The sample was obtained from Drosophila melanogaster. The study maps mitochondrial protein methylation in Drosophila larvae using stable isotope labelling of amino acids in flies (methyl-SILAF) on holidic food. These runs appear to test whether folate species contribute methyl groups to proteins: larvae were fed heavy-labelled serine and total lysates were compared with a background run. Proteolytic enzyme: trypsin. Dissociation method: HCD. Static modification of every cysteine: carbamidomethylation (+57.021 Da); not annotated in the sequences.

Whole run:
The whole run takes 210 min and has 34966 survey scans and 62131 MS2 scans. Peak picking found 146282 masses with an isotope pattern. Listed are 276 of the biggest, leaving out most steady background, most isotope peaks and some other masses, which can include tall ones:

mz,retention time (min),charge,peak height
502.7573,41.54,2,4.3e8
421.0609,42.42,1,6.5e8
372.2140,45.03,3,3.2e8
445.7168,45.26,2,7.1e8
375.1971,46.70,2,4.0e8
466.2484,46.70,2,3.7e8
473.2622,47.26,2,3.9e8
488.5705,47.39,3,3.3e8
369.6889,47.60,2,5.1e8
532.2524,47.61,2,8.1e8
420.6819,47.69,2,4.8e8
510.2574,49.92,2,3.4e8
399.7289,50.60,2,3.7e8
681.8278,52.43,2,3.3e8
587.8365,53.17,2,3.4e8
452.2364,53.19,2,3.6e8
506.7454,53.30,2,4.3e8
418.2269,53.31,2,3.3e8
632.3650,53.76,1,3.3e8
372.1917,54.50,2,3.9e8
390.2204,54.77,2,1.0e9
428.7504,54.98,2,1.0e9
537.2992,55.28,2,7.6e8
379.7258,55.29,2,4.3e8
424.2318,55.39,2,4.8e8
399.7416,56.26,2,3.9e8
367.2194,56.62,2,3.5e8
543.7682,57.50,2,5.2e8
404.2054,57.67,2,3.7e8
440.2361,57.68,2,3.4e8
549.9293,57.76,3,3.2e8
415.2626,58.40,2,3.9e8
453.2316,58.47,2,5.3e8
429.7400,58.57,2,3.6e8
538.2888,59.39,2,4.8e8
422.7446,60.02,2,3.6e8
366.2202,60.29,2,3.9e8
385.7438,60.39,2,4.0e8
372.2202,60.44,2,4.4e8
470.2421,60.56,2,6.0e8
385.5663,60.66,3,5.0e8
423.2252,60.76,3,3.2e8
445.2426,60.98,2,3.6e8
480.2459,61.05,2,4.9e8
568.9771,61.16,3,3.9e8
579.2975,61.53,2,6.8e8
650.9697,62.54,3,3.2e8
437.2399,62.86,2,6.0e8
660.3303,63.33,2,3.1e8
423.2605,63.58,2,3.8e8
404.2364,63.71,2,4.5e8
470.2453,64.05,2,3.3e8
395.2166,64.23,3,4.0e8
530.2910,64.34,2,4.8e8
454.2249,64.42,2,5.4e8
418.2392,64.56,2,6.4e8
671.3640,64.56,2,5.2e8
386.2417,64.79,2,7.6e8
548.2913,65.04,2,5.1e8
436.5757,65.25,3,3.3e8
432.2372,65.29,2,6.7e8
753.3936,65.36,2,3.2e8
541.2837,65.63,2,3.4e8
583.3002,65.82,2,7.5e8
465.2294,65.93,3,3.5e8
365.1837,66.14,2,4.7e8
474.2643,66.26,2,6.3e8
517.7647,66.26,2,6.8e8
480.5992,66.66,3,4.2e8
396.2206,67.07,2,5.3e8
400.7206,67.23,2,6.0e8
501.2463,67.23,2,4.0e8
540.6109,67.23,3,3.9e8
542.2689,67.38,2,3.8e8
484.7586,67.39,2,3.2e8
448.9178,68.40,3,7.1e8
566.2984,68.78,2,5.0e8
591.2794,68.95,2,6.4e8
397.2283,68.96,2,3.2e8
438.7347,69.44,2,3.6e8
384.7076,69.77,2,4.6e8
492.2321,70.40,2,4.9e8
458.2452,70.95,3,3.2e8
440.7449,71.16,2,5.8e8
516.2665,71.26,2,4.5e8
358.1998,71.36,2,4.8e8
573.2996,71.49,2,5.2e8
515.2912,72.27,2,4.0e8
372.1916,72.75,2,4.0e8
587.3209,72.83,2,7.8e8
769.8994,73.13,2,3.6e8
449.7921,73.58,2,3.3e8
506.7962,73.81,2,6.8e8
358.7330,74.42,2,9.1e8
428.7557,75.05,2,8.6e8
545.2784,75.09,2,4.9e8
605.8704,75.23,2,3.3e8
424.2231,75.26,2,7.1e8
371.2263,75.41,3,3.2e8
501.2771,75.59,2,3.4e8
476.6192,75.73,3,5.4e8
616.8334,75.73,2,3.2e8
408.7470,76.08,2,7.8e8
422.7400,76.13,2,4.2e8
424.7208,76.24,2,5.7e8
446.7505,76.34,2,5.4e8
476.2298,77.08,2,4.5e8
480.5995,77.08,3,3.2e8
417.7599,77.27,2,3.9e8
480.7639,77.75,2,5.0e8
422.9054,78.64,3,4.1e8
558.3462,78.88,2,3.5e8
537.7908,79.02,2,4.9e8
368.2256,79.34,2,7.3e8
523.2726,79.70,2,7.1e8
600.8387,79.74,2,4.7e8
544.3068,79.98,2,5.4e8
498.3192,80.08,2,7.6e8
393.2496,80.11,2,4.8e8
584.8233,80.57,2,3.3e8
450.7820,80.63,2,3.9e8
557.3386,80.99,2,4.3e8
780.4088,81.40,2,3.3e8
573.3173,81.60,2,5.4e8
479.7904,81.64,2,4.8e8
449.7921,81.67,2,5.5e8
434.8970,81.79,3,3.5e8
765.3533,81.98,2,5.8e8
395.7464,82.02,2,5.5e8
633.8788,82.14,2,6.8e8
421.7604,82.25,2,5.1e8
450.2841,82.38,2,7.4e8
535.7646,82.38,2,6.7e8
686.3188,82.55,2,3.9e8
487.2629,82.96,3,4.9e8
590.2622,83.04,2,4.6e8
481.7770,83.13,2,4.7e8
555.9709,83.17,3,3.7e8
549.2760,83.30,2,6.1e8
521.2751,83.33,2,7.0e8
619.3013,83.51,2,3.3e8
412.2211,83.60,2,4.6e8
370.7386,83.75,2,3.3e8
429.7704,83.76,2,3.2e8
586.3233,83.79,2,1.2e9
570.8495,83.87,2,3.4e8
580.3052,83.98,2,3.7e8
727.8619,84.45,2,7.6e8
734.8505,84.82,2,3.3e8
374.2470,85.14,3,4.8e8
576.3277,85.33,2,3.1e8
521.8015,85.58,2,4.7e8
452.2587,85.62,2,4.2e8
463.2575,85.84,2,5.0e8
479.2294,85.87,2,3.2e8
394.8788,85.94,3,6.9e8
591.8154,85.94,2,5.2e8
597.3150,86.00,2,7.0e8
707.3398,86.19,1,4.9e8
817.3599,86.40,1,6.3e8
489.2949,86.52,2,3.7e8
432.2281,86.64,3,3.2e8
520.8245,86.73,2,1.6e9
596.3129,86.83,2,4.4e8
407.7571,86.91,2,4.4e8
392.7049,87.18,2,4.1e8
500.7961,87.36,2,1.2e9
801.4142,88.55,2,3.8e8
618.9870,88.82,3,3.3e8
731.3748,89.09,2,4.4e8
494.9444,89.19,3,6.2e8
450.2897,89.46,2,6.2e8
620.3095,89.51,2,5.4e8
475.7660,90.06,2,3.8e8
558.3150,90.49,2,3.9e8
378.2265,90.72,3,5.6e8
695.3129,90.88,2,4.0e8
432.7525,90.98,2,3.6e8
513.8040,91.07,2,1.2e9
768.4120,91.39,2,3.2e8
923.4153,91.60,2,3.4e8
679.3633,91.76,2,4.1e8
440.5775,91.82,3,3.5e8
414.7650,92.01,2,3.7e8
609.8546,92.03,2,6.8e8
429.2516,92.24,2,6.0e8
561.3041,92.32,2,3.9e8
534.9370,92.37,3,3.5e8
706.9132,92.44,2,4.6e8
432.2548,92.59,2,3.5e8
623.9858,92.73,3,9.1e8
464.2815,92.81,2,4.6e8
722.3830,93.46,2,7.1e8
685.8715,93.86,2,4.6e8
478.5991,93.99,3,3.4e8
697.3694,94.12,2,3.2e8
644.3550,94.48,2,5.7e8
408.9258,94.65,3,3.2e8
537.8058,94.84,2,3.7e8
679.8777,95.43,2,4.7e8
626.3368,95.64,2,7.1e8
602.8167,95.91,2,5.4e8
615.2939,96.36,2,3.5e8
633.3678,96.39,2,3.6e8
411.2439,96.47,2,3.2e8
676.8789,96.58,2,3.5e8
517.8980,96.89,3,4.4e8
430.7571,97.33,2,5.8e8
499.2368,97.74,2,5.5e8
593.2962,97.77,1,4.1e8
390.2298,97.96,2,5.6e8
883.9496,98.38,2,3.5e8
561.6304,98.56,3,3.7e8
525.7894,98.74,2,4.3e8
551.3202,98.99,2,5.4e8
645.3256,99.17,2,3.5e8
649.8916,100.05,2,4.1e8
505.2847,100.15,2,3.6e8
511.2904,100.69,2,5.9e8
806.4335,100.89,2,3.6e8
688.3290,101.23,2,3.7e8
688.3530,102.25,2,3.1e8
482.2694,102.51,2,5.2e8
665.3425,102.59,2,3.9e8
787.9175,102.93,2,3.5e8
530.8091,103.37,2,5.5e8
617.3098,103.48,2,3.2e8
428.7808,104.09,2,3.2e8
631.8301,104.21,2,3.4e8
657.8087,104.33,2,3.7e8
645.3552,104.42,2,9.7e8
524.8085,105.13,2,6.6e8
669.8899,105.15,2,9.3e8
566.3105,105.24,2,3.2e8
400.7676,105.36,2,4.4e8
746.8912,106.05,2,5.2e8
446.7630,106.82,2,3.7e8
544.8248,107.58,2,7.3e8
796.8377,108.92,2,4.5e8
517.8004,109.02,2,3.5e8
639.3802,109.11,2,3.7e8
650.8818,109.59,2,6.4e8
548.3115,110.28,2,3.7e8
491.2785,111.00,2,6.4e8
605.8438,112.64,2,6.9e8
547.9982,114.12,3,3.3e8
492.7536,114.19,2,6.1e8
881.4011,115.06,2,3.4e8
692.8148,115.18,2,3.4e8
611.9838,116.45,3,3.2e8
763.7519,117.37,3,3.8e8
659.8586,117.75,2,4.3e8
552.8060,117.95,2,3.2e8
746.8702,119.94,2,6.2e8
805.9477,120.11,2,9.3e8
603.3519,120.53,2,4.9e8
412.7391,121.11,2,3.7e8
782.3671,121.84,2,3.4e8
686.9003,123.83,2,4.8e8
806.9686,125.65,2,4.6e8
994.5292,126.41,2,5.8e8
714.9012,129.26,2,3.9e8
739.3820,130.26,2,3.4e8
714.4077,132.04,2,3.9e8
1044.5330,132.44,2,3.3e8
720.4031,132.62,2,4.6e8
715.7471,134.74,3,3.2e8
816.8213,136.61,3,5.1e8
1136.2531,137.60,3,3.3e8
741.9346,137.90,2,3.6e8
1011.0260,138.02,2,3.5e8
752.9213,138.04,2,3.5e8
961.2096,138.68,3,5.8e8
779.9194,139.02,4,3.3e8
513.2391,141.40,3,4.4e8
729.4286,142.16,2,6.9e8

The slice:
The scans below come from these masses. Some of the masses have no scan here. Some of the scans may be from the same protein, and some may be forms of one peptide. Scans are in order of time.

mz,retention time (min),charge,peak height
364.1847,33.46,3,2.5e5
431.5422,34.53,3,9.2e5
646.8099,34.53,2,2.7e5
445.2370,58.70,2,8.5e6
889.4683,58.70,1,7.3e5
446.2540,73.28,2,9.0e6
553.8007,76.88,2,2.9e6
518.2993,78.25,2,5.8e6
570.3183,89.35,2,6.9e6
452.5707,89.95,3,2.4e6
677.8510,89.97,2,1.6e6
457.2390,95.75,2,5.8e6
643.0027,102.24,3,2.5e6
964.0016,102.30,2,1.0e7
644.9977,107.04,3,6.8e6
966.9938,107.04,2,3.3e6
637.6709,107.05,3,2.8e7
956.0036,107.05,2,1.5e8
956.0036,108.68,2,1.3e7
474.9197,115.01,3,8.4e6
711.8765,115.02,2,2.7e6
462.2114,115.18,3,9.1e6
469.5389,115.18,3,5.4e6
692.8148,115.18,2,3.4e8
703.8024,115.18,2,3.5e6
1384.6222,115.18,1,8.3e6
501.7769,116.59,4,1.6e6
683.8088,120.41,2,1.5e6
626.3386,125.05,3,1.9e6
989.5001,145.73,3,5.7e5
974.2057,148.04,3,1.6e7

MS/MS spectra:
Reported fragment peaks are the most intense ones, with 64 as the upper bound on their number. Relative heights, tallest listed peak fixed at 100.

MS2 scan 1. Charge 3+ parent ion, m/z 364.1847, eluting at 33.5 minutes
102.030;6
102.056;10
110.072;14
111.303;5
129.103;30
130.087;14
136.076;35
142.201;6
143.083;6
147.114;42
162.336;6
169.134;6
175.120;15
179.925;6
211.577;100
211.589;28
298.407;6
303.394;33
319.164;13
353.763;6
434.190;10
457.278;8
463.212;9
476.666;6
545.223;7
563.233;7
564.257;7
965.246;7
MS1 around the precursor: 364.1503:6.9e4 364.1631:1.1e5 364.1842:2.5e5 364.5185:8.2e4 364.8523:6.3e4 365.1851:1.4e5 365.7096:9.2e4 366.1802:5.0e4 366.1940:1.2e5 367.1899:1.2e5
Best match: KSAVAAEDGDK (high, 95%)
From: EG:100G10.7 protein (Spg7, O76867)
Fragment matches: 147.114 y1; 319.164 y3; 434.190 y4; 563.233 y5; 457.278 b5; 129.103 y1-H2O; 130.087 y1-NH3; 545.223 y5-H2O; 102.056 E immonium

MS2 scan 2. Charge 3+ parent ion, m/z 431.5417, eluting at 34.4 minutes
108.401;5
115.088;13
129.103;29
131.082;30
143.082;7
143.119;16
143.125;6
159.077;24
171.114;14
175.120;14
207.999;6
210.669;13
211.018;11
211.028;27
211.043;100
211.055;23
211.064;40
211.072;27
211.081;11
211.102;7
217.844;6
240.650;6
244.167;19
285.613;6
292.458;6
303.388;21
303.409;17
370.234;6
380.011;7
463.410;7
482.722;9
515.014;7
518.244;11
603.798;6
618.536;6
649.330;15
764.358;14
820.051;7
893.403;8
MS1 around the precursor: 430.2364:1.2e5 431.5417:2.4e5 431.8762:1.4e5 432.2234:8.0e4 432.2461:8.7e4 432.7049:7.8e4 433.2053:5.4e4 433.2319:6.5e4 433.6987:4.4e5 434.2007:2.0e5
Best match: SAVAAEDGDKSSR (very high, 99%)
From: EG:100G10.7 protein (Spg7, O76867)
Fragment matches: 175.120 y1; 649.330 y6; 764.358 y7; 893.403 y8; 482.722 y9 2+; 518.244 y10 2+; 159.077 b2; 131.082 a2

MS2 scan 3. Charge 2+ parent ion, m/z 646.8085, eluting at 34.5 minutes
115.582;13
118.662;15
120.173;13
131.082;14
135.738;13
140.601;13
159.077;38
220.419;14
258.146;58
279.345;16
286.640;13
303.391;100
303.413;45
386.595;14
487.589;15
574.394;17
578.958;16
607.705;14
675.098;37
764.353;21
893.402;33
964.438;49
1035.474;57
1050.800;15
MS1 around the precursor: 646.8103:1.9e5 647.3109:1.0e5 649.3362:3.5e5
Same neutral mass as scan 2, in a different charge state and at about the same time. Shared peaks include scan 2's b2, y7 and y8.
Best match: SAVAAEDGDKSSR (high, 90%)
From: EG:100G10.7 protein (Spg7, O76867)
Fragment matches: 764.353 y7; 893.402 y8; 964.438 y9; 1035.474 y10; 159.077 b2; 258.146 b3; 131.082 a2

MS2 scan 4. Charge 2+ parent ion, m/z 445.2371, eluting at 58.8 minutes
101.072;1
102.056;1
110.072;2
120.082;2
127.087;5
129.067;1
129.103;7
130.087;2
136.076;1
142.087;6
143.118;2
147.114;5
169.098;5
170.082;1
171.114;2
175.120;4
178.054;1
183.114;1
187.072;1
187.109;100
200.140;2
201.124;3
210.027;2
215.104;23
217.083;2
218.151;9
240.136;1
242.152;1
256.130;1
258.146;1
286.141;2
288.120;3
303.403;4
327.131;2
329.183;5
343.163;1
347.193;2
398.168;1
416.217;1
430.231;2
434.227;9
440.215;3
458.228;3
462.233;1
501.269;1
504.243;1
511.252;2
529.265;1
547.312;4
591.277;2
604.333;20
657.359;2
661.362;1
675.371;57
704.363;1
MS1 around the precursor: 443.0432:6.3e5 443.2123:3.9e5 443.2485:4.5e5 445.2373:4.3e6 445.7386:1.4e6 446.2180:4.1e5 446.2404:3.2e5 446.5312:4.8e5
Best match: DVAGLSEAK (very high, 99%)
From: EG:100G10.7 protein (Spg7, O76867)
Fragment matches: 147.114 y1; 218.151 y2; 347.193 y3; 434.227 y4; 547.312 y5; 604.333 y6; 675.371 y7; 215.104 b2; 286.141 b3; 343.163 b4; 129.103 y1-H2O; 130.087 y1-NH3; 200.140 y2-H2O; 201.124 y2-NH3; 329.183 y3-H2O; 416.217 y4-H2O; 657.359 y7-H2O; 187.109 a2; 258.146 a3; 101.072 internal AG-CO; 129.067 internal AG; 143.118 internal VA-CO; 171.114 internal VA; 217.083 internal SE; 242.152 internal AGL; 288.120 internal SEA; 102.056 E immonium

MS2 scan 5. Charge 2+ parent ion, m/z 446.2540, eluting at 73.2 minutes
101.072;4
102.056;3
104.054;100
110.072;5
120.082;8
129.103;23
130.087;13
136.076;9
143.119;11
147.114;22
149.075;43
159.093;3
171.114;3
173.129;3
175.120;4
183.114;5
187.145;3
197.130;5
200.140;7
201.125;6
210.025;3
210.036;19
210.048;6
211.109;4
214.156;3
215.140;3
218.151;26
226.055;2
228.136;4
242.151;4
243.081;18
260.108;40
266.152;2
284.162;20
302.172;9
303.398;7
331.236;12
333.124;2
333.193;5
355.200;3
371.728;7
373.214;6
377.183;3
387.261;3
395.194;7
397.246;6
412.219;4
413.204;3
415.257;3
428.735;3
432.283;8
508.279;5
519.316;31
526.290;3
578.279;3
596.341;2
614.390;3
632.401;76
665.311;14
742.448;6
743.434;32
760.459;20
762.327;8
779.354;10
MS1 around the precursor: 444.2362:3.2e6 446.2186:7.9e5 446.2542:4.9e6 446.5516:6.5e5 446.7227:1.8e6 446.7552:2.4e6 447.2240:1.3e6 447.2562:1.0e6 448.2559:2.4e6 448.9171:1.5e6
Best match: MQLSTIAK (very high, 99%)
From: Short/branched chain specific acyl-CoA dehydrogenase, mitochondrial (GH07925p, Q9VVU1)
Fragment matches: 147.114 y1; 218.151 y2; 331.236 y3; 432.283 y4; 519.316 y5; 632.401 y6; 760.459 y7; 260.108 b2; 129.103 y1-H2O; 130.087 y1-NH3; 200.140 y2-H2O; 201.125 y2-NH3; 415.257 y4-NH3; 614.390 y6-H2O; 742.448 y7-H2O; 743.434 y7-NH3; 371.728 y7-H2O 2+; 243.081 b2-NH3; 187.145 internal TI-CO; 197.130 internal TI-H2O; 214.156 internal QL-CO; 215.140 internal TI; 242.151 internal QL; 284.162 internal LST-H2O; 302.172 internal LST; 101.072 Q immonium; 104.054 M immonium

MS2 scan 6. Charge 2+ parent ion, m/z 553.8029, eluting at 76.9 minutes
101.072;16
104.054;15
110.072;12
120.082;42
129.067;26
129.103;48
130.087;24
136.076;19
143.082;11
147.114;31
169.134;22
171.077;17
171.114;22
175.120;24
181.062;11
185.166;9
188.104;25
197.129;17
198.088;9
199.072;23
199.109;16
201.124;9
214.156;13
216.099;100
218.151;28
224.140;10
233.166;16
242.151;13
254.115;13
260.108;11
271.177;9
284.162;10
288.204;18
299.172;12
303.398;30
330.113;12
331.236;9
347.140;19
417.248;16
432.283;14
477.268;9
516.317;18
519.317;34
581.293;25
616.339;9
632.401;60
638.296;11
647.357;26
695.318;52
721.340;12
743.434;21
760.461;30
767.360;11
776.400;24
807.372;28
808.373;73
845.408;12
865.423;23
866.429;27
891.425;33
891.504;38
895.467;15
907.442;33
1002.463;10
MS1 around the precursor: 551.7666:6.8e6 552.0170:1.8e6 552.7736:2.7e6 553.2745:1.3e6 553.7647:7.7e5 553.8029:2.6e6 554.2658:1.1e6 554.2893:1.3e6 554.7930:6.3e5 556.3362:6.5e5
Relative to scan 5, the neutral mass is about 215.10 Da heavier. The peaks in common include scan 5's y1, y2, y3, y4, y5, y6 and y7.
Best match: TNMQLSTIAK (very high, 99%)
From: Short/branched chain specific acyl-CoA dehydrogenase, mitochondrial (GH07925p, Q9VVU1)
Fragment matches: 147.114 y1; 218.151 y2; 331.236 y3; 432.283 y4; 519.317 y5; 632.401 y6; 760.461 y7; 891.504 y8; 216.099 b2; 347.140 b3; 129.103 y1-H2O; 130.087 y1-NH3; 201.124 y2-NH3; 743.434 y7-NH3; 198.088 b2-H2O; 199.072 b2-NH3; 330.113 b3-NH3; 188.104 a2; 101.072 Q immonium; 104.054 M immonium

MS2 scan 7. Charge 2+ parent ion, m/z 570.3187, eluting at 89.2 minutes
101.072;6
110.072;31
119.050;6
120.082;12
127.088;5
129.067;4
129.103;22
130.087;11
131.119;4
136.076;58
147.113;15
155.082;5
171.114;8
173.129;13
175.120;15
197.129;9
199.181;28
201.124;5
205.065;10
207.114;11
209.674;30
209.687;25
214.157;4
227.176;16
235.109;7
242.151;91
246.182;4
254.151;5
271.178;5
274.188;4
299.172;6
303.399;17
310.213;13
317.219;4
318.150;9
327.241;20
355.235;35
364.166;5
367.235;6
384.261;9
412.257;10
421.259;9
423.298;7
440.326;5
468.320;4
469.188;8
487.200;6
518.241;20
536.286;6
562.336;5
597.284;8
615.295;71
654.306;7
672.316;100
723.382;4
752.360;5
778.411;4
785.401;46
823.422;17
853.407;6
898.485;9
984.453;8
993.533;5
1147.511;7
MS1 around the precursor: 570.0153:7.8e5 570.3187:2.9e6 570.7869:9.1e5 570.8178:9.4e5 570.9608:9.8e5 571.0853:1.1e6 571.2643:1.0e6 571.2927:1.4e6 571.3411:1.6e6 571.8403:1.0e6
Best match: GALLLGPPGCGK (very high, 99%)
From: EG:100G10.7 protein (Spg7, O76867)
Fragment matches: 147.113 y1; 364.166 y3; 518.241 y5; 615.295 y6; 672.316 y7; 785.401 y8; 898.485 y9; 129.067 b2; 242.151 b3; 355.235 b4; 468.320 b5; 129.103 y1-H2O; 130.087 y1-NH3; 101.072 a2; 214.157 a3; 327.241 a4; 440.326 a5; 127.088 internal GP-CO; 155.082 internal GP; 171.114 internal LG; 199.181 internal LL-CO; 227.176 internal LL; 469.188 internal PPGCG
Another precursor seems to contribute: M(+15.99)GLTEFEAVK (2+, m/z 570.79): 205.065 b2; 246.182 y2; 317.219 y3; 318.150 b3; 823.422 y7; 993.533 y9

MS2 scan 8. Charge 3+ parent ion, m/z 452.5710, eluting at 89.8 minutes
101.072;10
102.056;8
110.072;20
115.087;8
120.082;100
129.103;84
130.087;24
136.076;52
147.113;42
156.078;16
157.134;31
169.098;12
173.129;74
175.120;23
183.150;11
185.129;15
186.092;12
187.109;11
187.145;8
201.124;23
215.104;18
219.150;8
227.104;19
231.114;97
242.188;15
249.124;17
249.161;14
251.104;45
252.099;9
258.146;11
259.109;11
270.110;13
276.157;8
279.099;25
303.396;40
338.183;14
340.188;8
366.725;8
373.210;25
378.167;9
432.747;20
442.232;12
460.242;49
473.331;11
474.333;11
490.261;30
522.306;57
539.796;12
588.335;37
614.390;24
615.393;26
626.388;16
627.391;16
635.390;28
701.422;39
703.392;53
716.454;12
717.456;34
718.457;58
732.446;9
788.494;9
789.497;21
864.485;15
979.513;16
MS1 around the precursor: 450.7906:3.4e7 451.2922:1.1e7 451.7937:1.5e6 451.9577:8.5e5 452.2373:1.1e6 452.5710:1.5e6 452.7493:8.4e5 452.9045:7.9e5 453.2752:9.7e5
Best match: EFVDYLKSPEK at M+1 (very high, 99%)
From: EG:100G10.7 protein (Spg7, O76867)
Fragment matches: 147.113 y1; 276.157 y2; 373.210 y3; 187.109 y3 2+; 460.242 y4; 588.335 y5; 701.422 y6; 864.485 y7; 432.747 y7 2+; 979.513 y8; 490.261 y8 2+; 539.796 y9 2+; 129.103 y1-H2O; 130.087 y1-NH3; 258.146 y2-H2O; 442.232 y4-H2O; 259.109 b2-H2O; 102.056 a1; 249.124 a2; 378.167 internal VDY; 120.082 F immonium; 136.076 Y immonium

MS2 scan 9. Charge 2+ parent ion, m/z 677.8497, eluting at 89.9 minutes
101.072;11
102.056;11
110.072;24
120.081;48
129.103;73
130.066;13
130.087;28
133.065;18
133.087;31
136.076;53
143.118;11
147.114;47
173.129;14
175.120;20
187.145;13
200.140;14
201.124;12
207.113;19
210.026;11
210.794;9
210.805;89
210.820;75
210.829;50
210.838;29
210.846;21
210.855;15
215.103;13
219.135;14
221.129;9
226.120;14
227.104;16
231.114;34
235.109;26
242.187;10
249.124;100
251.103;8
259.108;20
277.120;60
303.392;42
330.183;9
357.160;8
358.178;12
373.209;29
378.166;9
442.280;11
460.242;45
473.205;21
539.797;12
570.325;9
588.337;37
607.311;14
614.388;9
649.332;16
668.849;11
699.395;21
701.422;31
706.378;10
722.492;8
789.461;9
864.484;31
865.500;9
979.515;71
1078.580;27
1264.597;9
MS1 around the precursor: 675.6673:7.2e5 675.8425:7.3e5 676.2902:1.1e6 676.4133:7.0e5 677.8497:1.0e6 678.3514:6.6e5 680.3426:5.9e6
Best match: EFVDYLKSPEK (very high, 99%)
From: EG:100G10.7 protein (Spg7, O76867)
Fragment matches: 147.114 y1; 373.209 y3; 460.242 y4; 588.337 y5; 701.422 y6; 864.484 y7; 979.515 y8; 1078.580 y9; 539.797 y9 2+; 277.120 b2; 129.103 y1-H2O; 130.087 y1-NH3; 570.325 y5-H2O; 259.108 b2-H2O; 358.178 b3-H2O; 473.205 b4-H2O; 102.056 a1; 249.124 a2; 668.849 precursor-H2O 2+; 215.103 internal VD; 227.104 internal PE; 242.187 internal LK; 378.166 internal VDY; 120.081 F immonium; 136.076 Y immonium

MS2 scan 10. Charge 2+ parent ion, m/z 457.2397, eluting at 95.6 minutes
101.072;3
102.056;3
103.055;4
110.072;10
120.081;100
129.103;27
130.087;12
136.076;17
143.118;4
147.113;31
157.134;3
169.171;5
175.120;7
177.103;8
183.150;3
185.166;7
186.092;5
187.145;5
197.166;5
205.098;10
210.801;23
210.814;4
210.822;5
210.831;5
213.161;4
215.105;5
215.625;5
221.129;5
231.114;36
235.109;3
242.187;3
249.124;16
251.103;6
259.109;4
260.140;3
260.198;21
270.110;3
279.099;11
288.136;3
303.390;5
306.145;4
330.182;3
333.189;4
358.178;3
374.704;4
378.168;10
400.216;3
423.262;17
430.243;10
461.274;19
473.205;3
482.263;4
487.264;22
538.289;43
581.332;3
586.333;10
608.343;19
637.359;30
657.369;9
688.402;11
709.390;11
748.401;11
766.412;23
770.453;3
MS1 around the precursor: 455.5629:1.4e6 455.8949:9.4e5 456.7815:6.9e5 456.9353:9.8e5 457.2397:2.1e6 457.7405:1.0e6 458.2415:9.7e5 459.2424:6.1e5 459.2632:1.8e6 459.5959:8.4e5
Compared with scan 9, this peptide measures about 441.22 Da lighter. The peaks in common include that scan's y1. Shifted by that mass: scan 9's y6 to 260.198 (y2 here), y7 to 423.262 (y3 here), y8 to 538.289 (y4 here), y9 to 637.359 (y5 here).
Best match: EFVDYLK (very high, 99%)
From: EG:100G10.7 protein (Spg7, O76867)
Fragment matches: 147.113 y1; 260.198 y2; 423.262 y3; 538.289 y4; 637.359 y5; 129.103 y1-H2O; 130.087 y1-NH3; 242.187 y2-H2O; 766.412 y6-H2O; 259.109 b2-H2O; 358.178 b3-H2O; 473.205 b4-H2O; 102.056 a1; 249.124 a2; 215.105 internal VD; 251.103 internal DY-CO; 279.099 internal DY; 378.168 internal VDY; 120.081 F immonium; 136.076 Y immonium

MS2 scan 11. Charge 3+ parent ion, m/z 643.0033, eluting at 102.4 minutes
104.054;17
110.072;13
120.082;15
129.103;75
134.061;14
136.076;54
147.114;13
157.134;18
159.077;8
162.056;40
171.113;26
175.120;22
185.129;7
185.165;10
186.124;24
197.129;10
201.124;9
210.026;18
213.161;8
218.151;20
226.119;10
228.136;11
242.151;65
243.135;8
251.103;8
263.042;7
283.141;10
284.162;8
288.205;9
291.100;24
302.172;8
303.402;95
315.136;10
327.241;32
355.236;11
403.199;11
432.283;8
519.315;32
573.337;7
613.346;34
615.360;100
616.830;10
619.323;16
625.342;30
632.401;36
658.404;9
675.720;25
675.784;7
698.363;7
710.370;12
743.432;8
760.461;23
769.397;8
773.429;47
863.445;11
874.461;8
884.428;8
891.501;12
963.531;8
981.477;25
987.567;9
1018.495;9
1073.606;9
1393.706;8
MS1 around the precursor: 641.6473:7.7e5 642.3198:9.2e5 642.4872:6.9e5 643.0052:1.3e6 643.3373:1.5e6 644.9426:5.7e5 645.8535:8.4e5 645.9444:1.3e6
Against scan 6, the neutral mass is about 820.40 Da heavier. Recurring here: scan 6's y1, y2, y4, y5, y6 and y7.
Best match: IGAIYEGTTNM(+15.99)QLSTIAK (very high, 99%)
From: Short/branched chain specific acyl-CoA dehydrogenase, mitochondrial (GH07925p, Q9VVU1)
Fragment matches: 147.114 y1; 218.151 y2; 432.283 y4; 519.315 y5; 632.401 y6; 760.461 y7; 171.113 b2; 242.151 b3; 355.236 b4; 129.103 y1-H2O; 201.124 y2-NH3; 743.432 y7-NH3; 327.241 a4; 284.162 internal LST-H2O; 302.172 internal LST; 104.054 M immonium; 136.076 Y immonium

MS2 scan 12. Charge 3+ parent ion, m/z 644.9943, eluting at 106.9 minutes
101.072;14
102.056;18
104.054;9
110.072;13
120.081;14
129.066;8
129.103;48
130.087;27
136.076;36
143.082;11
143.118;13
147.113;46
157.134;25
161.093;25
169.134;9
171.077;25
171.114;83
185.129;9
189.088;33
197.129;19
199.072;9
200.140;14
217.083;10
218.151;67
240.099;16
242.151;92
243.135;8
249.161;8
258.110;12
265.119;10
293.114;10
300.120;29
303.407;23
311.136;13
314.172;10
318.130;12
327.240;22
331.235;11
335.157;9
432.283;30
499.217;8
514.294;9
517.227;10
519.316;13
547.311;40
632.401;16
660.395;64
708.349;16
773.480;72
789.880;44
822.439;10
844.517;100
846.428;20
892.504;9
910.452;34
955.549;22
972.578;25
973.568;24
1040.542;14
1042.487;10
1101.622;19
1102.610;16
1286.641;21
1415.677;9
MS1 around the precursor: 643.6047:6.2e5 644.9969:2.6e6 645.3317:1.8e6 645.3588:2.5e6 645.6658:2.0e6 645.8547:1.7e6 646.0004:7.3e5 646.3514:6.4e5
Against scan 11, this peptide measures about 5.97 Da heavier. Recurring here: scan 11's b2, b3, y1, y2, y4, y5 and y6.
Best match: IGAIYEGTTNMQLSTIAK + a sodium ion in place of a proton (+21.982 Da) (site open) (high, 90%)
From: Short/branched chain specific acyl-CoA dehydrogenase, mitochondrial (GH07925p, Q9VVU1)
Fragment matches: 147.113 y1; 218.151 y2; 331.235 y3; 432.283 y4; 519.316 y5; 632.401 y6; 1415.677 y13; 708.349 y13 2+; 789.880 y14 2+; 846.428 y15 2+; 910.452 y17 2+; 171.114 b2; 242.151 b3; 1042.487 b10; 129.103 y1-H2O; 130.087 y1-NH3; 200.140 y2-H2O; 143.118 a2; 499.217 internal AIYE(+21.98); 101.072 Q immonium; 104.054 M immonium; 136.076 Y immonium

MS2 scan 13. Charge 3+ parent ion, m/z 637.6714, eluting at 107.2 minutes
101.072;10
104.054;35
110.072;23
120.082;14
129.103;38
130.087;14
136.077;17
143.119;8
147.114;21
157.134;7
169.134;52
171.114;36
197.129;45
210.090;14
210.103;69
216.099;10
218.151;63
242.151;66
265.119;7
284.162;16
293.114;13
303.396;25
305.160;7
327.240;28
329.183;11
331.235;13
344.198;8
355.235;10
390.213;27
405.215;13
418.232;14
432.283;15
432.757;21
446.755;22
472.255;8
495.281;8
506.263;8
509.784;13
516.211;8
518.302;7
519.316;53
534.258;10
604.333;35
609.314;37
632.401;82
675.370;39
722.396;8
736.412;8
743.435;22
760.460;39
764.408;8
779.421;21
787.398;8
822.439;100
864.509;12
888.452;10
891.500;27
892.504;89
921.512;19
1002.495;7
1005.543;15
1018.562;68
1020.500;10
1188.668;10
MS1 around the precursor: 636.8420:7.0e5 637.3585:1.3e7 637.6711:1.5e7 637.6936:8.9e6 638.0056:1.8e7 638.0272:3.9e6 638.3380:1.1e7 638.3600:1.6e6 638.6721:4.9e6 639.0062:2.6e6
Against scan 11, this peptide measures about 16.00 Da lighter. The peaks in common include scan 11's b3, b4, y1, y2, y4, y5, y6 and y7.
Best match: IGAIYEGTTNMQLSTIAK (very high, 99%)
From: Short/branched chain specific acyl-CoA dehydrogenase, mitochondrial (GH07925p, Q9VVU1)
Fragment matches: 147.114 y1; 218.151 y2; 331.235 y3; 432.283 y4; 519.316 y5; 632.401 y6; 760.460 y7; 891.500 y8; 1005.543 y9; 171.114 b2; 242.151 b3; 355.235 b4; 518.302 b5; 1020.500 b10; 129.103 y1-H2O; 130.087 y1-NH3; 743.435 y7-NH3; 787.398 b8-H2O; 888.452 b9-H2O; 1002.495 b10-H2O; 143.119 a2; 327.240 a4; 329.183 internal QLS; 405.215 internal GAIY; 101.072 Q immonium; 104.054 M immonium; 136.077 Y immonium
Another precursor seems to contribute: KGGTQHLGLPVFASVAEAK (3+, m/z 637.36): 418.232 y4; 472.255 b5; 604.333 y6; 609.314 b6; 675.370 y7; 722.396 b7; 779.421 b8; 822.439 y8; 892.504 b9; 921.512 y9; 1018.562 y10; 1188.668 y12

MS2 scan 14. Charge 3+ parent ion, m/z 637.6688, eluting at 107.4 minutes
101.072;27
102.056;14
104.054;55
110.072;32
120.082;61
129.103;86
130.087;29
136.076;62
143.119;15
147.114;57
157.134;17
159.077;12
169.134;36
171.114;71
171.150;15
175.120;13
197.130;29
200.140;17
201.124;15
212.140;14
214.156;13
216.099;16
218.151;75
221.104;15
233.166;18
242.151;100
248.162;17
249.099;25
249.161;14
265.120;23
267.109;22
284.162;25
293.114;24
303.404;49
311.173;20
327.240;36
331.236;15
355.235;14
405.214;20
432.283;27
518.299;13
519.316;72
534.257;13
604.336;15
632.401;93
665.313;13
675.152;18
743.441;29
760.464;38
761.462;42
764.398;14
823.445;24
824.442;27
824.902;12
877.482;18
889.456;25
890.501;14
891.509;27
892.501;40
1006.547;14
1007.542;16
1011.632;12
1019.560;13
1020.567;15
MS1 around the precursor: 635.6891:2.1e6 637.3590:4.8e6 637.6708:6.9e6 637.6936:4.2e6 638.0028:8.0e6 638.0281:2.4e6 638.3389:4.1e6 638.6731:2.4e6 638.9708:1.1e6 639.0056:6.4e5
Same precursor as scan 13 and at about the same time. Recurring here: that scan's y1, y2, y3, y4, y5, y6, y7 and y8.
Best match: IGAIYEGTTNMQLSTIAK (very high, 99%)
From: Short/branched chain specific acyl-CoA dehydrogenase, mitochondrial (GH07925p, Q9VVU1)
Fragment matches: 147.114 y1; 218.151 y2; 331.236 y3; 432.283 y4; 519.316 y5; 632.401 y6; 760.464 y7; 891.509 y8; 171.114 b2; 242.151 b3; 355.235 b4; 518.299 b5; 129.103 y1-H2O; 130.087 y1-NH3; 200.140 y2-H2O; 201.124 y2-NH3; 143.119 a2; 214.156 a3; 327.240 a4; 159.077 internal GT; 216.099 internal TN; 265.120 internal YE-CO; 293.114 internal YE; 405.214 internal GAIY; 101.072 Q immonium; 102.056 E immonium; 104.054 M immonium; 136.076 Y immonium

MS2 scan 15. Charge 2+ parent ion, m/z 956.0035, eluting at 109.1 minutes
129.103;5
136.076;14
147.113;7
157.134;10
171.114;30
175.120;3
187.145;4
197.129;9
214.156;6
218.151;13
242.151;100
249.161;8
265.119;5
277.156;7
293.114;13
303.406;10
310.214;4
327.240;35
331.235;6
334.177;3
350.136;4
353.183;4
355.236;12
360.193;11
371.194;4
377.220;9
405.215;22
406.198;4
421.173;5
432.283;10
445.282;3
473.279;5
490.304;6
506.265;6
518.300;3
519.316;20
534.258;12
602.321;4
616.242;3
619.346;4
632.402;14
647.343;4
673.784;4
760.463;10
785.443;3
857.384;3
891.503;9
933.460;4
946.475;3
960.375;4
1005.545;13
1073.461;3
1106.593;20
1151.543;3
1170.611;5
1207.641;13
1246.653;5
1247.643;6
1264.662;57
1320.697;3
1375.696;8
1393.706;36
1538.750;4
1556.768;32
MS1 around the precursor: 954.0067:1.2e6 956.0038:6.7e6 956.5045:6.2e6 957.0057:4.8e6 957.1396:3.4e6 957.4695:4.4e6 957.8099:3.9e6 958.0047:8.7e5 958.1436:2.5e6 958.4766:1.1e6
Same neutral mass as scan 13, at another charge, but 2 min later. The peaks in common include that scan's y2, y3, y4, y5, y6, y7, y8 and y9.
Best match: IGAIYEGTTNMQLSTIAK (very high, 99%)
From: Short/branched chain specific acyl-CoA dehydrogenase, mitochondrial (GH07925p, Q9VVU1)
Fragment matches: 147.113 y1; 218.151 y2; 331.235 y3; 432.283 y4; 519.316 y5; 632.402 y6; 760.463 y7; 891.503 y8; 1005.545 y9; 1106.593 y10; 1207.641 y11; 1264.662 y12; 1393.706 y13; 1556.768 y14; 171.114 b2; 242.151 b3; 355.236 b4; 518.300 b5; 647.343 b6; 1151.543 b11; 129.103 y1-H2O; 1246.653 y12-H2O; 1247.643 y12-NH3; 1375.696 y13-H2O; 1538.750 y14-H2O; 214.156 a3; 327.240 a4; 490.304 a5; 619.346 a6; 249.161 internal IY-CO; 265.119 internal YE-CO; 277.156 internal IY; 293.114 internal YE; 350.136 internal YEG; 405.215 internal GAIY; 406.198 internal IYE; 136.076 Y immonium

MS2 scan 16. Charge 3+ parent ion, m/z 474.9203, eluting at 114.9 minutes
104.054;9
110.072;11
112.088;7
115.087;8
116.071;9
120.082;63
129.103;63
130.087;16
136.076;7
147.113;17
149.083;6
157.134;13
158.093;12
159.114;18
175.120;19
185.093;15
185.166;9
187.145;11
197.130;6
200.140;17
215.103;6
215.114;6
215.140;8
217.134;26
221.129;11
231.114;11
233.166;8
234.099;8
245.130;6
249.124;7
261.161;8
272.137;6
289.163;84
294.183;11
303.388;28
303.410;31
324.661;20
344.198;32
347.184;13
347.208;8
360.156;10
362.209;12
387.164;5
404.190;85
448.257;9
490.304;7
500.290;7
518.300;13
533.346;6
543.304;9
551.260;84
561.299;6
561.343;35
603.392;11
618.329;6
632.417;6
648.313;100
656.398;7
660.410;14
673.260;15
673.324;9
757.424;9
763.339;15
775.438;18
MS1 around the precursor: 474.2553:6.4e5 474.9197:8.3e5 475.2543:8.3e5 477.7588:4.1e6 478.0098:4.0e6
Best match: AKFTLVDPFDGGR (very high, 98%)
From: EG:100G10.7 protein (Spg7, O76867)
Fragment matches: 175.120 y1; 289.163 y3; 404.190 y4; 551.260 y5; 648.313 y6; 324.661 y6 2+; 763.339 y7; 200.140 b2; 347.208 b3; 448.257 b4; 561.343 b5; 660.410 b6; 775.438 b7; 158.093 y1-NH3; 215.114 y2-NH3; 272.137 y3-NH3; 387.164 y4-NH3; 757.424 b7-H2O; 533.346 a5; 632.417 a6; 187.145 internal TL-CO; 197.130 internal TL-H2O; 215.103 internal VD; 215.140 internal TL; 217.134 internal PF-CO; 221.129 internal FT-CO; 231.114 internal FT-H2O; 245.130 internal PF; 249.124 internal FT; 344.198 internal FTL-H2O; 360.156 internal DPF; 362.209 internal FTL; 490.304 internal KFTL; 112.088 R-NH3 immonium; 120.082 F immonium

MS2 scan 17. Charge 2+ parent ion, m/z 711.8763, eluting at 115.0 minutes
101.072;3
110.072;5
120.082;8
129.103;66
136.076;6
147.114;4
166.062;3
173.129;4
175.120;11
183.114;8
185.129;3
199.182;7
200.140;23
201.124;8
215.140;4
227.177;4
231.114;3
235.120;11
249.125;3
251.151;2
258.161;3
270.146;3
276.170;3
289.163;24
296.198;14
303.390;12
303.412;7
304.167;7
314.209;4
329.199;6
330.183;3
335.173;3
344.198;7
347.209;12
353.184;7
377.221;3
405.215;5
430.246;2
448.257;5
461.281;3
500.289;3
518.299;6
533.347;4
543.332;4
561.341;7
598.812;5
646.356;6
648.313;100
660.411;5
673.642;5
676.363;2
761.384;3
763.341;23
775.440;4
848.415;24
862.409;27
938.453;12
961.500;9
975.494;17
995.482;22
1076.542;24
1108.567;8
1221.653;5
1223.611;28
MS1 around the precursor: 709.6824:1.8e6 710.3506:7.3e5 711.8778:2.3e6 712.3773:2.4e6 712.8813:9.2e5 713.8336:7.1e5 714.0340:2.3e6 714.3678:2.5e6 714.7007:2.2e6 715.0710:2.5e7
Same neutral mass as scan 16, in a different charge state and at about the same time. The peaks in common include that scan's b4, b5, b6, b7, y1, y3, y6 and y7.
Best match: AKFTLVDPFDGGR (very high, 99%)
From: EG:100G10.7 protein (Spg7, O76867)
Fragment matches: 175.120 y1; 289.163 y3; 648.313 y6; 763.341 y7; 862.409 y8; 975.494 y9; 1076.542 y10; 1223.611 y11; 676.363 y12 2+; 200.140 b2; 347.209 b3; 448.257 b4; 561.341 b5; 660.411 b6; 775.440 b7; 183.114 b2-NH3; 329.199 b3-H2O; 330.183 b3-NH3; 430.246 b4-H2O; 543.332 b5-H2O; 533.347 a5; 215.140 internal TL; 231.114 internal FT-H2O; 249.125 internal FT; 276.170 internal KF; 296.198 internal TLV-H2O; 314.209 internal TLV; 377.221 internal KFT; 461.281 internal FTLV; 120.082 F immonium

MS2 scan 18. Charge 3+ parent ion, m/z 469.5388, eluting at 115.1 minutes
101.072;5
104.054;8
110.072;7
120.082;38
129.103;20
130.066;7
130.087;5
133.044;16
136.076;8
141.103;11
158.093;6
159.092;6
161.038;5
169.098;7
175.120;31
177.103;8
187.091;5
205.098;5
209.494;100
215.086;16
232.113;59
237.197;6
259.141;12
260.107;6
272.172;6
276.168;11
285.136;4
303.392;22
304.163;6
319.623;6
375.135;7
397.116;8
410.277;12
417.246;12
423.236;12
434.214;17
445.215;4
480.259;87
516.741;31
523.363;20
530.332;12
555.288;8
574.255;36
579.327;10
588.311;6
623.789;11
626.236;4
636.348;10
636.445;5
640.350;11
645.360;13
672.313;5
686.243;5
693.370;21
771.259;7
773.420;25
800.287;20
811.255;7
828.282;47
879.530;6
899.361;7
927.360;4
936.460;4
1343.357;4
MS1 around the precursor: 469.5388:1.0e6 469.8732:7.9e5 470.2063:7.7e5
Best match: CVDWMGGVGFTR plus a sodium ion in place of a proton (+21.982 Da), site not determined (high, 90%)
From: Short/branched chain specific acyl-CoA dehydrogenase, mitochondrial (GH07925p, Q9VVU1)
Fragment matches: 175.120 y1; 276.168 y2; 423.236 y3; 480.259 y4; 579.327 y5; 636.348 y6; 693.370 y7; 574.255 y10 2+; 623.789 y11 2+; 260.107 b2; 397.116 b3; 771.259 b6; 828.282 b7; 158.093 y1-NH3; 259.141 y2-NH3; 133.044 a1; 232.113 a2; 800.287 a7; 177.103 internal GF-CO; 205.098 internal GF; 104.054 M immonium; 120.082 F immonium; 159.092 W immonium

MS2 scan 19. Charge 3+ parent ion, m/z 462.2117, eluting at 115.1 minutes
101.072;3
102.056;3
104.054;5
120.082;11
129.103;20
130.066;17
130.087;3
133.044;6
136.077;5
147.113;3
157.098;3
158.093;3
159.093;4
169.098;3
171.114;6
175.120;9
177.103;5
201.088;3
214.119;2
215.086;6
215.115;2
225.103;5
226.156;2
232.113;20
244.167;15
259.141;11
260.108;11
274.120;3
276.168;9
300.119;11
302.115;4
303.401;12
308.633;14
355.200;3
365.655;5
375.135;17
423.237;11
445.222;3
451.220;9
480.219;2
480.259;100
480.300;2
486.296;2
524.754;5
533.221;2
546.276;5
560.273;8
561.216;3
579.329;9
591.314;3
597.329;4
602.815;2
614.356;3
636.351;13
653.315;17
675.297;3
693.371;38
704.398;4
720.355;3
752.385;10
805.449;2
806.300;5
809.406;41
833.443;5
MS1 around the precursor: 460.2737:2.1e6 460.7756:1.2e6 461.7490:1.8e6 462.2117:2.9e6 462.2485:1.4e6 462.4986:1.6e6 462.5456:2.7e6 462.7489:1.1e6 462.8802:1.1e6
Relative to scan 18, the neutral mass is about 21.98 Da lighter. The peaks in common include that scan's b2, y1, y2, y3, y4, y5, y6 and y7. Moved by the same mass: that scan's b3 to 375.135, b7 to 806.300.
Best match: CVDWMGGVGFTR (very high, 99%)
From: Short/branched chain specific acyl-CoA dehydrogenase, mitochondrial (GH07925p, Q9VVU1)
Fragment matches: 175.120 y1; 276.168 y2; 423.237 y3; 480.259 y4; 579.329 y5; 636.351 y6; 693.371 y7; 260.108 b2; 375.135 b3; 561.216 b4; 806.300 b7; 158.093 y1-NH3; 259.141 y2-NH3; 133.044 a1; 232.113 a2; 533.221 a4; 129.103 internal GV-CO; 157.098 internal GV; 214.119 internal GGV; 274.120 internal DW-CO; 302.115 internal DW; 104.054 M immonium; 120.082 F immonium; 159.093 W immonium

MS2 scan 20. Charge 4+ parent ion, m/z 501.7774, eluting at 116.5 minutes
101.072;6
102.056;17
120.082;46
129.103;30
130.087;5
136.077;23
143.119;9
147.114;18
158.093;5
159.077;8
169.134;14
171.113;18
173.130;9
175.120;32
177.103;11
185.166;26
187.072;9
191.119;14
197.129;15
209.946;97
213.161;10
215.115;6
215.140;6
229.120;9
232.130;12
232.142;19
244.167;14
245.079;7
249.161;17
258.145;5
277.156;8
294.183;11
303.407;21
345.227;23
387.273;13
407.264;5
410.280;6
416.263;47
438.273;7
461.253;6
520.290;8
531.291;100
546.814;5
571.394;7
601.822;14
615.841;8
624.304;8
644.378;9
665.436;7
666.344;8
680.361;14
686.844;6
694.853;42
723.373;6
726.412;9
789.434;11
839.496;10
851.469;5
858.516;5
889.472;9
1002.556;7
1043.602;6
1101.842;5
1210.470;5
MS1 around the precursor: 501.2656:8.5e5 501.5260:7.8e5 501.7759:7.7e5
Best match: KRAPCIIYIDEIDAIGR at M+1 (very high, 99%)
From: EG:100G10.7 protein (Spg7, O76867)
Fragment matches: 175.120 y1; 232.142 y2; 345.227 y3; 416.263 y4; 531.291 y5; 644.378 y6; 726.412 b6; 839.496 b7; 1002.556 b8; 615.841 b10 2+; 680.361 b11 2+; 158.093 y1-NH3; 215.115 y2-NH3; 102.056 E immonium; 136.077 Y immonium

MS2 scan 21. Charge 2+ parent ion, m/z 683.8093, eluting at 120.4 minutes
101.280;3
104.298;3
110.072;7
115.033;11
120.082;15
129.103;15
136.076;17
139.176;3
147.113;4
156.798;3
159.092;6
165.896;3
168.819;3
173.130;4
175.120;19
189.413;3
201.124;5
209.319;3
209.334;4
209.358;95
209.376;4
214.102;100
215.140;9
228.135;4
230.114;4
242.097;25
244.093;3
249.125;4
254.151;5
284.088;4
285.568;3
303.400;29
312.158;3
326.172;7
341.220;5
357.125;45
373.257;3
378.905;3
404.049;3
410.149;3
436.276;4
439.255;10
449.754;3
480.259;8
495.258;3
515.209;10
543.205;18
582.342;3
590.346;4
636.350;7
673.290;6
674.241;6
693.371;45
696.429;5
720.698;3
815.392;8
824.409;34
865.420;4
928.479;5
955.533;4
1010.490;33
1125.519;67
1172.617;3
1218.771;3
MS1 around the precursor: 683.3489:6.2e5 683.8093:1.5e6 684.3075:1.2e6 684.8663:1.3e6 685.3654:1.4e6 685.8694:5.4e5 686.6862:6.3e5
Best match: no reliable match

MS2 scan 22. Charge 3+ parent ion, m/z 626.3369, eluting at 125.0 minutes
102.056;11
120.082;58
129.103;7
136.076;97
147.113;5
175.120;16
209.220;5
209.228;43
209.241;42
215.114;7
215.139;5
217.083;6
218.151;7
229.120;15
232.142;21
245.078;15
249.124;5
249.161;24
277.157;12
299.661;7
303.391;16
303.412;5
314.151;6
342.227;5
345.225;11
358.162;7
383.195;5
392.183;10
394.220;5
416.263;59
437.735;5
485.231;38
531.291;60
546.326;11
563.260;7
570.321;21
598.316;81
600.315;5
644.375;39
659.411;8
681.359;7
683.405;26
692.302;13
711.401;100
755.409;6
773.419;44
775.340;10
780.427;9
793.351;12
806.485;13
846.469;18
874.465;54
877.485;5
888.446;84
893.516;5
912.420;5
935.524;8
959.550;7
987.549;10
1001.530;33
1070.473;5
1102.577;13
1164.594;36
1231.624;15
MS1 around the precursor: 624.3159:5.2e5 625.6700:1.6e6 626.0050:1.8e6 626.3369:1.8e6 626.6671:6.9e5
Best match: RAPCIIYIDEIDAIGR at M+2 (very high, 99%)
From: EG:100G10.7 protein (Spg7, O76867)
Fragment matches: 175.120 y1; 232.142 y2; 345.225 y3; 416.263 y4; 531.291 y5; 644.375 y6; 773.419 y7; 888.446 y8; 1001.530 y9; 1164.594 y10; 485.231 b4; 598.316 b5; 299.661 b5 2+; 711.401 b6; 874.465 b7; 437.735 b7 2+; 987.549 b8; 1102.577 b9; 1231.624 b10; 215.114 y2-NH3; 755.409 y7-H2O; 570.321 a5; 683.405 a6; 846.469 a7; 959.550 a8; 217.083 internal DE-CO; 229.120 internal ID; 245.078 internal DE; 249.161 internal IY-CO; 277.157 internal IY; 358.162 internal IDE; 392.183 internal YID; 102.056 E immonium; 136.076 Y immonium

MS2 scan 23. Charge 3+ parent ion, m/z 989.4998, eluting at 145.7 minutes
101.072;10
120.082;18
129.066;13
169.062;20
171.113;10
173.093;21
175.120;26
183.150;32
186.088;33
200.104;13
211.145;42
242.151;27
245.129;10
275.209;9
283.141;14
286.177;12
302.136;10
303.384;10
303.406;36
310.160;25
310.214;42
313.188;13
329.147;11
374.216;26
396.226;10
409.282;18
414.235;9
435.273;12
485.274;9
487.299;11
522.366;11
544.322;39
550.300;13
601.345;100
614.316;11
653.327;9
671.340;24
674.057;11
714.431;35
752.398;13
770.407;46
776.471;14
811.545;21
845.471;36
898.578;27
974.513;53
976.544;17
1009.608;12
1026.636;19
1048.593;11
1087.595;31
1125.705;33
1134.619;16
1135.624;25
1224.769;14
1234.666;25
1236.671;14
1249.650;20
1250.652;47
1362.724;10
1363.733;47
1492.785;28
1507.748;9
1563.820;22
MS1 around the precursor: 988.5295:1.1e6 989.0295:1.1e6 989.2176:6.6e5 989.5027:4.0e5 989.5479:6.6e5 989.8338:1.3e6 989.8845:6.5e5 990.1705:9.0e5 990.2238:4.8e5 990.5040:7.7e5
Best match: AVATEAQVPFLSMNGSEFIEMIGGLGAAR (high, 90%); else AVATAEQVPFLSMNGSEFIEMIGGLGAAR (very low, 10%)
From: EG:100G10.7 protein (Spg7, O76867)
Fragment matches under the best match: 175.120 y1; 374.216 y4; 487.299 y5; 544.322 y6; 601.345 y7; 714.431 y8; 845.471 y9; 974.513 y10; 1087.595 y11; 1234.666 y12; 1507.748 y15; 171.113 b2; 242.151 b3; 671.340 b7; 770.407 b8; 653.327 b7-H2O; 752.398 b8-H2O; 200.104 internal GAA; 302.136 internal ATE; 313.188 internal LGAA; 329.147 internal EAQ; 396.226 internal AQVP; 101.072 Q immonium; 120.082 F immonium

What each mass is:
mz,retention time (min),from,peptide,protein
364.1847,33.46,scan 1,KSAVAAEDGDK,Spg7
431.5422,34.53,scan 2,SAVAAEDGDKSSR,Spg7
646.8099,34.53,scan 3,SAVAAEDGDKSSR,Spg7
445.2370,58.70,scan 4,DVAGLSEAK,Spg7
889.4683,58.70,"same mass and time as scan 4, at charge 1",DVAGLSEAK,Spg7
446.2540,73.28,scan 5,MQLSTIAK,"Short/branched chain specific acyl-CoA dehydrogenase, mitochondrial (Q9VVU1)"
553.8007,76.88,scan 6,TNMQLSTIAK,"Short/branched chain specific acyl-CoA dehydrogenase, mitochondrial (Q9VVU1)"
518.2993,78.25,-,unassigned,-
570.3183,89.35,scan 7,GALLLGPPGCGK,Spg7
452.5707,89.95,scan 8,EFVDYLKSPEK at M+1,Spg7
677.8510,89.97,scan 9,EFVDYLKSPEK,Spg7
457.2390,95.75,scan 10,EFVDYLK,Spg7
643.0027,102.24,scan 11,IGAIYEGTTNM(+15.99)QLSTIAK,"Short/branched chain specific acyl-CoA dehydrogenase, mitochondrial (Q9VVU1)"
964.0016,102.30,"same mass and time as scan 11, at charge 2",IGAIYEGTTNM(+15.99)QLSTIAK,"Short/branched chain specific acyl-CoA dehydrogenase, mitochondrial (Q9VVU1)"
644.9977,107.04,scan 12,IGAIYEGTTNMQLSTIAK with a sodium ion in place of a proton (+21.982 Da) (unlocalised),"Short/branched chain specific acyl-CoA dehydrogenase, mitochondrial (Q9VVU1)"
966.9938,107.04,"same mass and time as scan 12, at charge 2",IGAIYEGTTNMQLSTIAK with a sodium ion in place of a proton (+21.982 Da); the site is not settled,"Short/branched chain specific acyl-CoA dehydrogenase, mitochondrial (Q9VVU1)"
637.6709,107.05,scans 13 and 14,IGAIYEGTTNMQLSTIAK,"Short/branched chain specific acyl-CoA dehydrogenase, mitochondrial (Q9VVU1)"
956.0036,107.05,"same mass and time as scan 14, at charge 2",IGAIYEGTTNMQLSTIAK,"Short/branched chain specific acyl-CoA dehydrogenase, mitochondrial (Q9VVU1)"
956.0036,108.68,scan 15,IGAIYEGTTNMQLSTIAK,"Short/branched chain specific acyl-CoA dehydrogenase, mitochondrial (Q9VVU1)"
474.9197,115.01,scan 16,AKFTLVDPFDGGR,Spg7
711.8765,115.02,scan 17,AKFTLVDPFDGGR,Spg7
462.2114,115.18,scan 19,CVDWMGGVGFTR,"Short/branched chain specific acyl-CoA dehydrogenase, mitochondrial (Q9VVU1)"
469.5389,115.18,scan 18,CVDWMGGVGFTR with a sodium ion in place of a proton (+21.982 Da); the site is not settled,"Short/branched chain specific acyl-CoA dehydrogenase, mitochondrial (Q9VVU1)"
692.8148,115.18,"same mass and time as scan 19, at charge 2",CVDWMGGVGFTR,"Short/branched chain specific acyl-CoA dehydrogenase, mitochondrial (Q9VVU1)"
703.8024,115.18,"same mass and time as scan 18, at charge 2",CVDWMGGVGFTR with a sodium ion in place of a proton (+21.982 Da); the site is not settled,"Short/branched chain specific acyl-CoA dehydrogenase, mitochondrial (Q9VVU1)"
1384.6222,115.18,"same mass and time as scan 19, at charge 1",CVDWMGGVGFTR,"Short/branched chain specific acyl-CoA dehydrogenase, mitochondrial (Q9VVU1)"
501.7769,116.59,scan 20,KRAPCIIYIDEIDAIGR at M+1,Spg7
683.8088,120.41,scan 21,unassigned,-
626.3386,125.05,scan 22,RAPCIIYIDEIDAIGR at M+2,Spg7
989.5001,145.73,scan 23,AVATEAQVPFLSMNGSEFIEMIGGLGAAR,Spg7
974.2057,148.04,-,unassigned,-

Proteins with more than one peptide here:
- Scans 1, 2, 3, 4, 7, 8, 9, 10, 16, 17, 20, 22 and 23: 10 peptides of EG:100G10.7 protein (Spg7, O76867). These scans cover residues 115-128, 324-336, 342-350, 355-365, 376-387, 393-421 and 431-447 of its 819 residues.
- Scans 5, 6, 11, 12, 13, 14, 15, 18 and 19: 4 peptides of Short/branched chain specific acyl-CoA dehydrogenase, mitochondrial (GH07925p, Q9VVU1). These scans cover residues 365-376 and 389-406 of its 414 residues.